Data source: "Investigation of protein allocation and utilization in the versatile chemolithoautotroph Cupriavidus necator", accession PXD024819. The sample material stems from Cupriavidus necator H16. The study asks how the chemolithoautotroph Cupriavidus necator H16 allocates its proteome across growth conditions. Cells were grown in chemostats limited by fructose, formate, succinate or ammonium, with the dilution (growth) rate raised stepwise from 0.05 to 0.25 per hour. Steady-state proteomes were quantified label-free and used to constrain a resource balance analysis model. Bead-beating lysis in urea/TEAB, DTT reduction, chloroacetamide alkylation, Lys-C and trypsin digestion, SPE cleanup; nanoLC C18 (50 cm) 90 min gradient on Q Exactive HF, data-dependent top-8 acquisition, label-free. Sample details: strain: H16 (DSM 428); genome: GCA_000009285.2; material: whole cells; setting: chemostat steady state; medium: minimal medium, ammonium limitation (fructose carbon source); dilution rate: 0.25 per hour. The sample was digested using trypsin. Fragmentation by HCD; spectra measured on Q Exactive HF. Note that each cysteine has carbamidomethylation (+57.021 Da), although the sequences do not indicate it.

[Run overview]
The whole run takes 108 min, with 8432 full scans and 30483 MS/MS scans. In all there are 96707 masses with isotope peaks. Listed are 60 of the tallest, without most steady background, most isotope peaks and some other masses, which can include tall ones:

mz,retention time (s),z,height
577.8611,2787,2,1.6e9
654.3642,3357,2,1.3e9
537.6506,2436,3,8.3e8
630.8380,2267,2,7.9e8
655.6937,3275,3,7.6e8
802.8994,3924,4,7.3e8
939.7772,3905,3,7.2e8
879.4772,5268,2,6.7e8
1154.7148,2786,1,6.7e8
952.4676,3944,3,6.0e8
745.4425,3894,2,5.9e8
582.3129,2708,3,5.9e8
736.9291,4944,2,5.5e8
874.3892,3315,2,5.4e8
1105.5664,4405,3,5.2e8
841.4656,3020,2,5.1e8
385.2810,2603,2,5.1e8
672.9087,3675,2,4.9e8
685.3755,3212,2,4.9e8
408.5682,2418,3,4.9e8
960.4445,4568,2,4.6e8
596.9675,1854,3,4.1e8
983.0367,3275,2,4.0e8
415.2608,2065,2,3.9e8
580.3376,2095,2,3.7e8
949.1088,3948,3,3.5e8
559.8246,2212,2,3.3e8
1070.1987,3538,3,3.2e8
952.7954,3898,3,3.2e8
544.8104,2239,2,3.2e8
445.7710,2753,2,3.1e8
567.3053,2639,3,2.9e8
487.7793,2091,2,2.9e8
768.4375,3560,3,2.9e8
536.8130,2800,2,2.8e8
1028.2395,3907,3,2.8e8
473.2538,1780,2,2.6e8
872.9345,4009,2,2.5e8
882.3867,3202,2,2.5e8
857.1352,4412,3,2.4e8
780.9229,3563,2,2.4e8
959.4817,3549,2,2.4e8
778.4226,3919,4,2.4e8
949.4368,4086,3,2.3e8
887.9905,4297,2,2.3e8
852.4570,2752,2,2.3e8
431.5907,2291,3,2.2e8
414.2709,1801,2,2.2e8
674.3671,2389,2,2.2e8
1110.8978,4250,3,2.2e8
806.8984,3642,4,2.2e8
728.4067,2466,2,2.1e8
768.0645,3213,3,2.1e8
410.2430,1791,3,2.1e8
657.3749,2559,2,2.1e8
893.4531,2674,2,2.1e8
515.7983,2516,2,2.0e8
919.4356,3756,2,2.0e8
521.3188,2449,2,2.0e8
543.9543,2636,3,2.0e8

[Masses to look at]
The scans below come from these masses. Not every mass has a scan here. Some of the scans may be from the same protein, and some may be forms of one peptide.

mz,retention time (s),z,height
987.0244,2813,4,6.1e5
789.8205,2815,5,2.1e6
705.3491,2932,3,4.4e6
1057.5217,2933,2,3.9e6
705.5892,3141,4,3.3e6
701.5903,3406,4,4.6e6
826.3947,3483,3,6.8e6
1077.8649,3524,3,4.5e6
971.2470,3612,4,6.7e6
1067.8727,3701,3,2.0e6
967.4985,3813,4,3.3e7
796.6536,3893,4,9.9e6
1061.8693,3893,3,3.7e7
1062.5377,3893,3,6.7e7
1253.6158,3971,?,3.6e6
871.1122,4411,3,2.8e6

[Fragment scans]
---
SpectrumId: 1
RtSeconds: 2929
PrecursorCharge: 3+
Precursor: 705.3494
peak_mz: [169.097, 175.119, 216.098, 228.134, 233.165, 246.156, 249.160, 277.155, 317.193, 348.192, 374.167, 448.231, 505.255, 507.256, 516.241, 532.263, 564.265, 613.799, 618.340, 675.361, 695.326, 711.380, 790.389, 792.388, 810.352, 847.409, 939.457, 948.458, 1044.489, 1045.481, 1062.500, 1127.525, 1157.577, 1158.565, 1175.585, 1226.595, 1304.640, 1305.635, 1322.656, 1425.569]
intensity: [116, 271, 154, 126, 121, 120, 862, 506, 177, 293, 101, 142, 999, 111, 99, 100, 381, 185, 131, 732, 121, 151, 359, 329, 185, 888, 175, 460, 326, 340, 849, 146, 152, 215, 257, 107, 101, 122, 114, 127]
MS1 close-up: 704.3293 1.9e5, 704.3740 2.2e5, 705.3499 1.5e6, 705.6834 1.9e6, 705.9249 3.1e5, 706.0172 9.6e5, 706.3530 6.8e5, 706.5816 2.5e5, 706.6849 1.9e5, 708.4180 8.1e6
Hits:
1) IYAASTNAFINTGDGLGMAAR	0.99
Source protein: Succinate dehydrogenase flavoprotein subunit (sdhA, Q0K8F9)
Interpreted peaks: {"505.255": "y5", "847.409": "y9", "249.160": "a2", "1062.500": "y11", "675.361": "y7", "277.155": "b2", "948.458": "y10", "790.389": "y8", "1045.481": "y11-NH3", "792.388": "b8", "1044.489": "y11-H2O", "348.192": "b3", "175.119": "y1", "1175.585": "y12", "1158.565": "y12-NH3", "317.193": "y3", "939.457": "b9", "216.098": "int. TN", "1157.577": "y12-H2O", "448.231": "y4", "618.340": "y6", "228.134": "int. IN", "1305.635": "y13-NH3", "246.156": "y2", "1322.656": "y13", "374.167": "int. ASTN", "1304.640": "y13-H2O"}

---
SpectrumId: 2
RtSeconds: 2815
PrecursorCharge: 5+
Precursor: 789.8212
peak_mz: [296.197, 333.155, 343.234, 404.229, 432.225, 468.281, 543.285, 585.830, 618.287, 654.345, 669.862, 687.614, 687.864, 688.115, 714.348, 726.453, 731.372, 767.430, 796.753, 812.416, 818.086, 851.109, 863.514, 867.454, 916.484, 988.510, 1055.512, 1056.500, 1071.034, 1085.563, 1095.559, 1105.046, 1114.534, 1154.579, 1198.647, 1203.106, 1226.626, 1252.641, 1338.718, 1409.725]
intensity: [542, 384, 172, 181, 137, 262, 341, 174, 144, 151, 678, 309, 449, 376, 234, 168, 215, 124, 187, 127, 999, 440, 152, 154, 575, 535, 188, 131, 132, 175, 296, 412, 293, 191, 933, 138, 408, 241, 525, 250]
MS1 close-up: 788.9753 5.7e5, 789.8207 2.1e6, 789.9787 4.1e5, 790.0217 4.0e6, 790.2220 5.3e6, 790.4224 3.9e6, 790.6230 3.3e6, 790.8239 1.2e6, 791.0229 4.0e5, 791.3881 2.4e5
Hits:
1) FANVDAIKEPIPVVPTIHYQM[+15.9949]GGIPTNYHGQVVVPK	0.90
Source protein: Succinate dehydrogenase flavoprotein subunit (sdhA, Q0K8F9)
Interpreted peaks: {"818.086": "y22(3+)", "1198.647": "b11", "669.862": "y12(2+)", "916.484": "y25(3+)", "296.197": "int. PVV", "988.510": "b9", "1338.718": "y12", "851.109": "y23(3+)", "1226.626": "y22(2+)", "333.155": "b3", "543.285": "b10(2+)", "468.281": "int. IKEP", "731.372": "b7", "404.229": "a4", "1085.563": "b10", "343.234": "y3", "726.453": "y7", "863.514": "y8", "618.287": "b6", "432.225": "b4", "1071.034": "y19(2+)"}

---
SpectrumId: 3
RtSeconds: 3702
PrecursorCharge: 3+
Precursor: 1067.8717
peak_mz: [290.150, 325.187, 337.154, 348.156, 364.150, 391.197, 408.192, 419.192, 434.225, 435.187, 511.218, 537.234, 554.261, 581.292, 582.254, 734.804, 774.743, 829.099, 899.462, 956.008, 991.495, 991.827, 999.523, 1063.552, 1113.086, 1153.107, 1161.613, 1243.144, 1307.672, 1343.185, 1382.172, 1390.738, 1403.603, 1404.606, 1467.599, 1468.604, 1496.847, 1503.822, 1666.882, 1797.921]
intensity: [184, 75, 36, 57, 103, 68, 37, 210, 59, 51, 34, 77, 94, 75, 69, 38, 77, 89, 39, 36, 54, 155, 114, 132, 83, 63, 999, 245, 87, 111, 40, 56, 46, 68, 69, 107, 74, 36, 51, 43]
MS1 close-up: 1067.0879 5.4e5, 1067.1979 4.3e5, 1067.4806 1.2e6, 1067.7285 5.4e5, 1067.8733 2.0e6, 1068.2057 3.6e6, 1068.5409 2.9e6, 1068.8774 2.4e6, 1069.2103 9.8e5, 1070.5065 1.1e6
Hits:
1) AGVPLEDM[+15.9949]EFWQFHPTGVAGAGVLITEGVR as its M+2 isotope	0.40
2) something unlisted	0.60
Source protein: Succinate dehydrogenase flavoprotein subunit (sdhA, Q0K8F9), if the peptide is right
Interpreted peaks: {"991.827": "y27(3+) isotope", "1113.086": "y21-NH3(2+)", "325.187": "b4", "1496.847": "y16", "991.495": "y27(3+)"}

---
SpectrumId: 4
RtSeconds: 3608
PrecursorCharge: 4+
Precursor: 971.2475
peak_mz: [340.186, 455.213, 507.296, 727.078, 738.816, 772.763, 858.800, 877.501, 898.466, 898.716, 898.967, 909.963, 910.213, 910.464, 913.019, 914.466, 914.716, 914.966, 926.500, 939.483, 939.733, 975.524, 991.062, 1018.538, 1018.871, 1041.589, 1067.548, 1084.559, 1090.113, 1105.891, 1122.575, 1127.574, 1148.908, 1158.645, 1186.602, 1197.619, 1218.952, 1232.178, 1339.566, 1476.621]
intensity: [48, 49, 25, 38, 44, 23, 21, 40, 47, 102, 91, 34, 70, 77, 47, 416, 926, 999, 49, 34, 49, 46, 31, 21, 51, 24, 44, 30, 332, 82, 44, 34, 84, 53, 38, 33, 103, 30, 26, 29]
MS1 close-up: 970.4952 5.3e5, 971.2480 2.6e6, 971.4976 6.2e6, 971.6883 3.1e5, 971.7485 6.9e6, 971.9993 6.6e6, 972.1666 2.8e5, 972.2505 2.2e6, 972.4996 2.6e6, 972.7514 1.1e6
Hits:
1) AGVPLEDM[+15.9949]EFWQFHPTGVAGAGVLITEGVRGEGGILR	0.90
Source protein: Succinate dehydrogenase flavoprotein subunit (sdhA, Q0K8F9)
Interpreted peaks: {"914.966": "y34(4+) 2nd isotope", "914.716": "y34(4+) isotope", "914.466": "y34(4+)", "1090.113": "y23(2+)", "1218.952": "y34(3+)", "1148.908": "y32(3+)", "1105.891": "y31(3+)", "1158.645": "y24(2+)", "1018.871": "y29(3+) isotope", "455.213": "int. PLED", "926.500": "y27(3+)", "340.186": "int. PLE", "913.019": "y19(2+)", "975.524": "y28(3+)", "1067.548": "y30(3+)", "877.501": "y18(2+)", "1186.602": "y33(3+)", "727.078": "y23(3+)", "991.062": "y21(2+)", "1232.178": "y25(2+)", "507.296": "y10(2+)", "1041.589": "y22(2+)", "772.763": "y24(3+)", "1018.538": "y29(3+)"}

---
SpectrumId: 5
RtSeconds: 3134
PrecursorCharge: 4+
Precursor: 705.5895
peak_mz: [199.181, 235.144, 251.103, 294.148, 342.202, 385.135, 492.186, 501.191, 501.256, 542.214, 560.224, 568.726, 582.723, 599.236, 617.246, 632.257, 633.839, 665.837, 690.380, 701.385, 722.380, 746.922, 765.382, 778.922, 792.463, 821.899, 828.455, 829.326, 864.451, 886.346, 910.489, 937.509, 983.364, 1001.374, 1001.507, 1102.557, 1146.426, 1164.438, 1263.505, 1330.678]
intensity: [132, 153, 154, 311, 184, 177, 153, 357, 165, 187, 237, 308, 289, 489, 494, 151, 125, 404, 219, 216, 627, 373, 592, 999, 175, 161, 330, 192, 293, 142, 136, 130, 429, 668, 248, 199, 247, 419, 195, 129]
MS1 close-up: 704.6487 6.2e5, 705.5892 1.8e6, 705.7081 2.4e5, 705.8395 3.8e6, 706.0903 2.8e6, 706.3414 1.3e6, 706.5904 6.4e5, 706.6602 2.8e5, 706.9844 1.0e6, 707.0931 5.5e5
Hits:
1) EGRGCGPN[+0.9840]GDYVLLDLTHVGAETIM[+15.9949]K	0.98
Source protein: Succinate dehydrogenase flavoprotein subunit (sdhA, Q0K8F9)
Interpreted peaks: {"778.922": "y14(2+)", "1001.374": "b10", "722.380": "y13(2+)", "765.382": "y7", "617.246": "b6", "599.236": "b6-H2O", "983.364": "b10-H2O", "1164.438": "b11", "665.837": "y12(2+)", "746.922": "y14-CH4SO(2+)", "501.191": "b10(2+)", "828.455": "y15(2+)", "294.148": "y2", "864.451": "y8", "582.723": "b11(2+)", "1001.507": "y9", "1146.426": "b11-H2O", "560.224": "b5", "690.380": "y13-CH4SO(2+)", "701.385": "y7-CH4SO", "1102.557": "y10", "1263.505": "b12", "829.326": "b8", "542.214": "b5-H2O", "342.202": "int. LLD", "385.135": "int. PN[+0.9840]GD", "501.256": "y9(2+)", "492.186": "b10-H2O(2+)", "632.257": "b12(2+)", "886.346": "b9", "937.509": "y9-CH4SO", "1330.678": "y12", "633.839": "y12-CH4SO(2+)"}

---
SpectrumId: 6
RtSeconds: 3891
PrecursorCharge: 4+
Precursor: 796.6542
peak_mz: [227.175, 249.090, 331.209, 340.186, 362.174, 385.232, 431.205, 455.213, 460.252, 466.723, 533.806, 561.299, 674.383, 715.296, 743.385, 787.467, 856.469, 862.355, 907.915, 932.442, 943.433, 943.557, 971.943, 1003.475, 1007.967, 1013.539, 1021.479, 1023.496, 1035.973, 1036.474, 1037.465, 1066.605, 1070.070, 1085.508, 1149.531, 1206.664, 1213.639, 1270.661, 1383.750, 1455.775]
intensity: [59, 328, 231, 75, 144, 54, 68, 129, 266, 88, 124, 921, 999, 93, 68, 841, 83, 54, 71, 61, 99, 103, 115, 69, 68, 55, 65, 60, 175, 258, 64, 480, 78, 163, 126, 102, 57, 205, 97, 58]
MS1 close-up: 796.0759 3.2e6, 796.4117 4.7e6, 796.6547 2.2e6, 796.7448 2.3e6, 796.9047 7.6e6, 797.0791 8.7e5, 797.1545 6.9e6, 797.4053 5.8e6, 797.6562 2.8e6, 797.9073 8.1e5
Hits:
1) AGVPLEDMEFWQFHPTGVAGAGVLITEGVR	0.90
Source protein: Succinate dehydrogenase flavoprotein subunit (sdhA, Q0K8F9)
Interpreted peaks: {"674.383": "y6", "561.299": "y5", "787.467": "y7", "460.252": "y4", "331.209": "y3", "1085.508": "b20(2+)", "455.213": "int. PLED", "1149.531": "b22(2+)", "971.943": "b17(2+)", "943.557": "y9", "943.433": "b16(2+)", "715.296": "int. PLEDME", "340.186": "int. PLE", "1021.479": "b18(2+)", "227.175": "int. LI", "385.232": "y7-H2O(2+)"}

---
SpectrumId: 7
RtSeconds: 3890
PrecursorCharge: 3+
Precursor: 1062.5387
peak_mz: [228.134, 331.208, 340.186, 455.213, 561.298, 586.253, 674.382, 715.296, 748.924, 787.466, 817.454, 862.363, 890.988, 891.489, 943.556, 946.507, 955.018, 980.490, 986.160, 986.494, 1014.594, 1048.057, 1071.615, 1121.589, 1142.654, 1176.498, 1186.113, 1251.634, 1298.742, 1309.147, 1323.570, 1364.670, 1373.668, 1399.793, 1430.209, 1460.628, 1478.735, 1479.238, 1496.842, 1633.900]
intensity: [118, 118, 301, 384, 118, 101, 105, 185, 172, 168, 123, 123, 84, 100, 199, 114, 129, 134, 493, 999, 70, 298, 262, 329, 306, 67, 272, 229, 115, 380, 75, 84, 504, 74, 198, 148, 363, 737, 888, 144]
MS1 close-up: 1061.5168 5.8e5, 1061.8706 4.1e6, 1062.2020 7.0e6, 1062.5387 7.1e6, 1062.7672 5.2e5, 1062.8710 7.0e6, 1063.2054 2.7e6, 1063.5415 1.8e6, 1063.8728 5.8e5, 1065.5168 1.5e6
Hits:
1) AGVPLEDMEFWQFHPTGVAGAGVLITEGVR as its M+2 isotope	0.99
Source protein: Succinate dehydrogenase flavoprotein subunit (sdhA, Q0K8F9)
Interpreted peaks: {"986.494": "y27(3+) isotope", "1496.842": "y16", "1479.238": "y27(2+) isotope", "1373.668": "y25(2+)", "986.160": "y27(3+)", "455.213": "int. PLED", "1309.147": "y24(2+)", "1478.735": "y27(2+)", "1121.589": "y21(2+)", "1142.654": "y12", "340.186": "int. PLE", "1048.057": "y20(2+)", "1186.113": "y22(2+)", "1071.615": "y11", "1251.634": "y23(2+)", "943.556": "y9", "1430.209": "y26(2+)", "715.296": "int. PLEDME", "748.924": "y16(2+)", "787.466": "y7", "1633.900": "y17", "955.018": "y19(2+)", "817.454": "y17(2+)", "228.134": "b3", "561.298": "y5", "331.208": "y3", "1298.742": "y14", "946.507": "y19-NH3(2+)", "674.382": "y6", "586.253": "int. PLEDM", "891.489": "y18(2+) isotope", "1364.670": "y25-H2O(2+)", "890.988": "y18(2+)", "1399.793": "y15", "1014.594": "y10"}

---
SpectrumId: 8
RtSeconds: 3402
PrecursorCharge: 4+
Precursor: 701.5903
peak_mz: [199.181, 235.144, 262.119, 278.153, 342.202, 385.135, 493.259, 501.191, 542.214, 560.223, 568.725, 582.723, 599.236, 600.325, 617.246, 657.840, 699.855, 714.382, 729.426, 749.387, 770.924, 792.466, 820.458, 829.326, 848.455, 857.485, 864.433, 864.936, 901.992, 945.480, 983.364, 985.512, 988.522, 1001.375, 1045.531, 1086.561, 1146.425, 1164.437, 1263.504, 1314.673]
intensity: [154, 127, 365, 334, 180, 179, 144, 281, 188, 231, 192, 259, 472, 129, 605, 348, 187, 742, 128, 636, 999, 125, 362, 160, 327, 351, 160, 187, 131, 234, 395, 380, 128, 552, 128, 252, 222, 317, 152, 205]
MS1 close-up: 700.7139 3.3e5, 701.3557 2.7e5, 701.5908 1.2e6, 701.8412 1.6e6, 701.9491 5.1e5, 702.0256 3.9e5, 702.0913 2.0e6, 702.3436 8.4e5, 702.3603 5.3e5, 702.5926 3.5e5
Against scan 5, the neutral mass is about 16.00 Da lighter. Shared peaks include scan 5's b5, b6, b8, b10, b10(2+), b11, b11(2+) and b12. Shifted by that mass, divided by the ion's charge: that scan's y2 to 278.153, y7 to 749.387, y8 to 848.455, y9 to 985.512, y9(2+) to 493.259.
Hits:
1) EGRGCGPN[+0.9840]GDYVLLDLTHVGAETIMK	0.98
Source protein: Succinate dehydrogenase flavoprotein subunit (sdhA, Q0K8F9)
Interpreted peaks: {"770.924": "y14(2+)", "714.382": "y13(2+)", "749.387": "y7", "617.246": "b6", "1001.375": "b10", "599.236": "b6-H2O", "983.364": "b10-H2O", "985.512": "y9", "820.458": "y15(2+)", "657.840": "y12(2+)", "278.153": "y2", "848.455": "y8", "1164.437": "b11", "501.191": "b10(2+)", "582.723": "b11(2+)", "1086.561": "y10", "560.223": "b5", "1146.425": "b11-H2O", "1314.673": "y12", "542.214": "b5-H2O", "342.202": "int. LLD", "385.135": "int. PN[+0.9840]GD", "829.326": "b8", "1263.504": "b12", "493.259": "y9(2+)", "901.992": "y16(2+)", "600.325": "y11(2+)", "1045.531": "y19(2+)"}

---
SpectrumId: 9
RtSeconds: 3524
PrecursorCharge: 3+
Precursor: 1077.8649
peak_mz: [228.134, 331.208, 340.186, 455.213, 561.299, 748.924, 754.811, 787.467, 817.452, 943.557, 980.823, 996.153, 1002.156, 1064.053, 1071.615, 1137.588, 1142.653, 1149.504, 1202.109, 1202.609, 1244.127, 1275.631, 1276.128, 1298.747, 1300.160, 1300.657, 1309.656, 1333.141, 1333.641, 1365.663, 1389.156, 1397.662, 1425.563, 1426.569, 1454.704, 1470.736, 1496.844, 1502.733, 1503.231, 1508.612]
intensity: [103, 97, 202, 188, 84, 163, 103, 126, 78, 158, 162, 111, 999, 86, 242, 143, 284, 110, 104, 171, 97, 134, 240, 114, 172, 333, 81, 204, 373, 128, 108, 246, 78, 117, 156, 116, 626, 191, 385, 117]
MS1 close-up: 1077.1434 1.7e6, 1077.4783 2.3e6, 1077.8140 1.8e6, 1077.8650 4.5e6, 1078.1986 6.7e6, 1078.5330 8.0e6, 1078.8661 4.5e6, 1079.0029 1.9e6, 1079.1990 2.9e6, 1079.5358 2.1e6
Against scan 6, the neutral mass is about 47.99 Da heavier. The peaks in common include scan 6's y3, y5, y7 and y9.
Hits:
1) AGVPLEDM[+15.9949]EFW[+31.9898]QFHPTGVAGAGVLITEGVR	0.85
2) something unlisted	0.15
Source protein: Succinate dehydrogenase flavoprotein subunit (sdhA, Q0K8F9)
Interpreted peaks: {"1002.156": "y27(3+)", "1496.844": "y16", "1503.231": "y27(2+) isotope", "1333.641": "y24(2+) isotope", "1142.653": "y12", "1397.662": "y25(2+)", "1071.615": "y11", "1276.128": "y23(2+) isotope", "1333.141": "y24(2+)", "340.186": "int. PLE", "1502.733": "y27(2+)", "455.213": "int. PLED", "1202.609": "y22(2+) isotope", "748.924": "y16(2+)", "943.557": "y9", "1137.588": "y21(2+)", "1275.631": "y23(2+)", "1365.663": "y25-CH4SO(2+)", "787.467": "y7", "1470.736": "y27-CH4SO(2+)", "1298.747": "y14", "1389.156": "y25-NH3(2+)", "1202.109": "y22(2+)", "228.134": "b3", "331.208": "y3", "1064.053": "y20(2+)", "561.299": "y5", "817.452": "y17(2+)"}

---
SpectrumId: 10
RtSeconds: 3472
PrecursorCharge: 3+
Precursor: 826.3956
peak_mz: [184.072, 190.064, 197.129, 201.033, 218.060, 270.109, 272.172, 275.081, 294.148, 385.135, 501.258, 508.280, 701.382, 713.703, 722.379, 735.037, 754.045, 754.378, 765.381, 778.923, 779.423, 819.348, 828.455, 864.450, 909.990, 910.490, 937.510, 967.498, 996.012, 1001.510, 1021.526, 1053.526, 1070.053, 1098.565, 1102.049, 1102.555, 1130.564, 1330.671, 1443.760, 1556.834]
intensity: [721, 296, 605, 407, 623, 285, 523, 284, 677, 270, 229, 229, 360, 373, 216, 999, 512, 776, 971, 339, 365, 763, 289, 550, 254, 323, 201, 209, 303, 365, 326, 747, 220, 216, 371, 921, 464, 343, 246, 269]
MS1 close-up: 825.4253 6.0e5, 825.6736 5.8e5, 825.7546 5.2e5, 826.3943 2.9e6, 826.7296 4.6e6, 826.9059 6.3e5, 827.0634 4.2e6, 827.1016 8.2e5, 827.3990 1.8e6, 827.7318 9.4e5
Compared with scan 5, this peptide measures about 342.16 Da lighter. Recurring here: scan 5's y8, y9, y9(2+), y10, y12, y13(2+), y14(2+) and y15(2+). Moved by the same mass: that scan's b5 to 218.060 (b2 here), b6 to 275.081 (b3 here).
Hits:
1) GCGPN[+0.9840]GDYVLLDLTHVGAETIM[+15.9949]K	0.99
Source protein: Succinate dehydrogenase flavoprotein subunit (sdhA, Q0K8F9)
Interpreted peaks: {"735.037": "y20(3+)", "765.381": "y7", "1102.555": "y10", "754.378": "y21(3+) isotope", "1053.526": "y19(2+)", "294.148": "y2", "218.060": "b2", "864.450": "y8", "754.045": "y21(3+)", "1130.564": "y21(2+)", "1102.049": "y20(2+)", "779.423": "y14(2+) isotope", "1001.510": "y9", "701.382": "y7-CH4SO", "1330.671": "y12", "778.923": "y14(2+)", "1021.526": "y19-CH4SO(2+)", "910.490": "y16(2+) isotope", "996.012": "y18(2+)", "190.064": "a2", "828.455": "y15(2+)", "270.109": "int. GPN[+0.9840]", "275.081": "b3", "385.135": "int. PN[+0.9840]GD", "1556.834": "y14", "909.990": "y16(2+)", "1443.760": "y13", "501.258": "y9(2+)", "508.280": "y4", "1070.053": "y20-CH4SO(2+)", "722.379": "y13(2+)", "1098.565": "y21-CH4SO(2+)", "967.498": "y17(2+)", "937.510": "y9-CH4SO"}

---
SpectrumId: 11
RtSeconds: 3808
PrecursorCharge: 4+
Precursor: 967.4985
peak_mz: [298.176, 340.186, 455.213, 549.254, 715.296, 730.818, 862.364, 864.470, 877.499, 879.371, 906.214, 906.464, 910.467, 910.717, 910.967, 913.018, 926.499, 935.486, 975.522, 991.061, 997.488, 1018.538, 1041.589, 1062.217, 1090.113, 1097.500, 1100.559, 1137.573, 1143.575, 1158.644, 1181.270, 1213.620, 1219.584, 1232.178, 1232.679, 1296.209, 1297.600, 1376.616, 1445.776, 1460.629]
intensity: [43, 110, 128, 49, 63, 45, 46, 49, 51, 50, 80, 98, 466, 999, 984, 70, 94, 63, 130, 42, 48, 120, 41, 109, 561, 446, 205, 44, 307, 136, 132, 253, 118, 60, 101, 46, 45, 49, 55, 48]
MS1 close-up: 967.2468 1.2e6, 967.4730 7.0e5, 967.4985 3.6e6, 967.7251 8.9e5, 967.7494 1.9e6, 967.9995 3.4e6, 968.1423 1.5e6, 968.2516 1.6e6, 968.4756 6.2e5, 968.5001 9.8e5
Hits:
1) AGVPLEDMEFWQFHPTGVAGAGVLITEGVRGEGGILR as its M+1 isotope	0.90
Source protein: Succinate dehydrogenase flavoprotein subunit (sdhA, Q0K8F9)
Interpreted peaks: {"910.717": "y34(4+) isotope", "910.967": "y34(4+) 2nd isotope", "1090.113": "y23(2+)", "910.467": "y34(4+)", "1143.575": "y32(3+)", "1213.620": "y34(3+)", "1100.559": "y31(3+)", "1158.644": "y24(2+)", "1181.270": "y33(3+)", "975.522": "y28(3+)", "455.213": "int. PLED", "1018.538": "y29(3+)", "340.186": "int. PLE", "1062.217": "y30(3+)", "1232.679": "y25(2+) isotope", "926.499": "y27(3+)", "913.018": "y19(2+)", "715.296": "int. PLEDME", "1232.178": "y25(2+)", "877.499": "y18(2+)", "864.470": "y26(3+)", "1296.209": "y26(2+)", "991.061": "y21(2+)", "1041.589": "y22(2+)"}

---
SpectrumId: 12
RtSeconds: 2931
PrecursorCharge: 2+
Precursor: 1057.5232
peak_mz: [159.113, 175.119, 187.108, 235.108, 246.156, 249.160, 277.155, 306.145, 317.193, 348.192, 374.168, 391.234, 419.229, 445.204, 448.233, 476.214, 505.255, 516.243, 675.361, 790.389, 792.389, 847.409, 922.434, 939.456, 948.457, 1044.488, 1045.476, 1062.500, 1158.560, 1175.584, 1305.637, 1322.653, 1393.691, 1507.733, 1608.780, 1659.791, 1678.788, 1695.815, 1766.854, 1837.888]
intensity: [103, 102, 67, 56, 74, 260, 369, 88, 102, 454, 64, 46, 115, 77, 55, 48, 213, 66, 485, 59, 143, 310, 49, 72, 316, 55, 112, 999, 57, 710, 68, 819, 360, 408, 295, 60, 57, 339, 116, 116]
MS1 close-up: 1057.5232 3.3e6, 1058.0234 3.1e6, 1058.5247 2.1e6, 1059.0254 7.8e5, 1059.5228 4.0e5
The same neutral mass as scan 1, at another charge and at about the same time. Shared peaks include that scan's y5, y7, y8, y9, y10, y11, y12 and y13.
Hits:
1) IYAASTNAFINTGDGLGMAAR	0.99
Source protein: Succinate dehydrogenase flavoprotein subunit (sdhA, Q0K8F9)
Interpreted peaks: {"1062.500": "y11", "1322.653": "y13", "1175.584": "y12", "675.361": "y7", "348.192": "b3", "1507.733": "y15", "277.155": "b2", "1393.691": "y14", "1695.815": "y17", "948.457": "y10", "847.409": "y9", "1608.780": "y16", "249.160": "a2", "505.255": "y5", "792.389": "b8", "1837.888": "y19", "1766.854": "y18", "419.229": "b4", "1045.476": "y11-NH3", "317.193": "y3", "175.119": "y1", "306.145": "int. YAA", "246.156": "y2", "939.456": "b9", "1305.637": "y13-NH3", "374.168": "int. ASTN", "790.389": "y8", "1678.788": "y17-NH3", "1158.560": "y12-NH3", "235.108": "int. YA", "1044.488": "y11-H2O", "448.233": "y4", "922.434": "b9-NH3", "391.234": "a4"}

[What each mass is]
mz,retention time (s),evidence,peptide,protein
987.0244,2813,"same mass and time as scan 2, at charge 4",FANVDAIKEPIPVVPTIHYQM[+15.9949]GGIPTNYHGQVVVPK,sdhA
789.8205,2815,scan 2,FANVDAIKEPIPVVPTIHYQM[+15.9949]GGIPTNYHGQVVVPK,sdhA
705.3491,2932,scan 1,IYAASTNAFINTGDGLGMAAR,sdhA
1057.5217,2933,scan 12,IYAASTNAFINTGDGLGMAAR,sdhA
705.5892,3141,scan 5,EGRGCGPN[+0.9840]GDYVLLDLTHVGAETIM[+15.9949]K,sdhA
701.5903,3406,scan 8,EGRGCGPN[+0.9840]GDYVLLDLTHVGAETIMK,sdhA
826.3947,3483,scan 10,GCGPN[+0.9840]GDYVLLDLTHVGAETIM[+15.9949]K,sdhA
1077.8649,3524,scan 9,AGVPLEDM[+15.9949]EFW[+31.9898]QFHPTGVAGAGVLITEGVR,sdhA
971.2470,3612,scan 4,AGVPLEDM[+15.9949]EFWQFHPTGVAGAGVLITEGVRGEGGILR,sdhA
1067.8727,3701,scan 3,AGVPLEDM[+15.9949]EFWQFHPTGVAGAGVLITEGVR as its M+2 isotope (only a guess),"sdhA, if the peptide is right"
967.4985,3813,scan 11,AGVPLEDMEFWQFHPTGVAGAGVLITEGVRGEGGILR as its M+1 isotope,sdhA
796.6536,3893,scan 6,AGVPLEDMEFWQFHPTGVAGAGVLITEGVR,sdhA
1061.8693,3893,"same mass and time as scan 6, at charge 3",AGVPLEDMEFWQFHPTGVAGAGVLITEGVR,sdhA
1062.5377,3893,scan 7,AGVPLEDMEFWQFHPTGVAGAGVLITEGVR as its M+2 isotope,sdhA
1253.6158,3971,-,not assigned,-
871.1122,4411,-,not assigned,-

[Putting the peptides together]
- Scans 1, 2, 4, 5, 6, 7, 8, 9, 10, 11 and 12: 6 peptides of Succinate dehydrogenase flavoprotein subunit (sdhA, Q0K8F9). These scans cover residues 213-270, 304-329 and 341-376 of its 592 residues. Scan 3 may belong here too.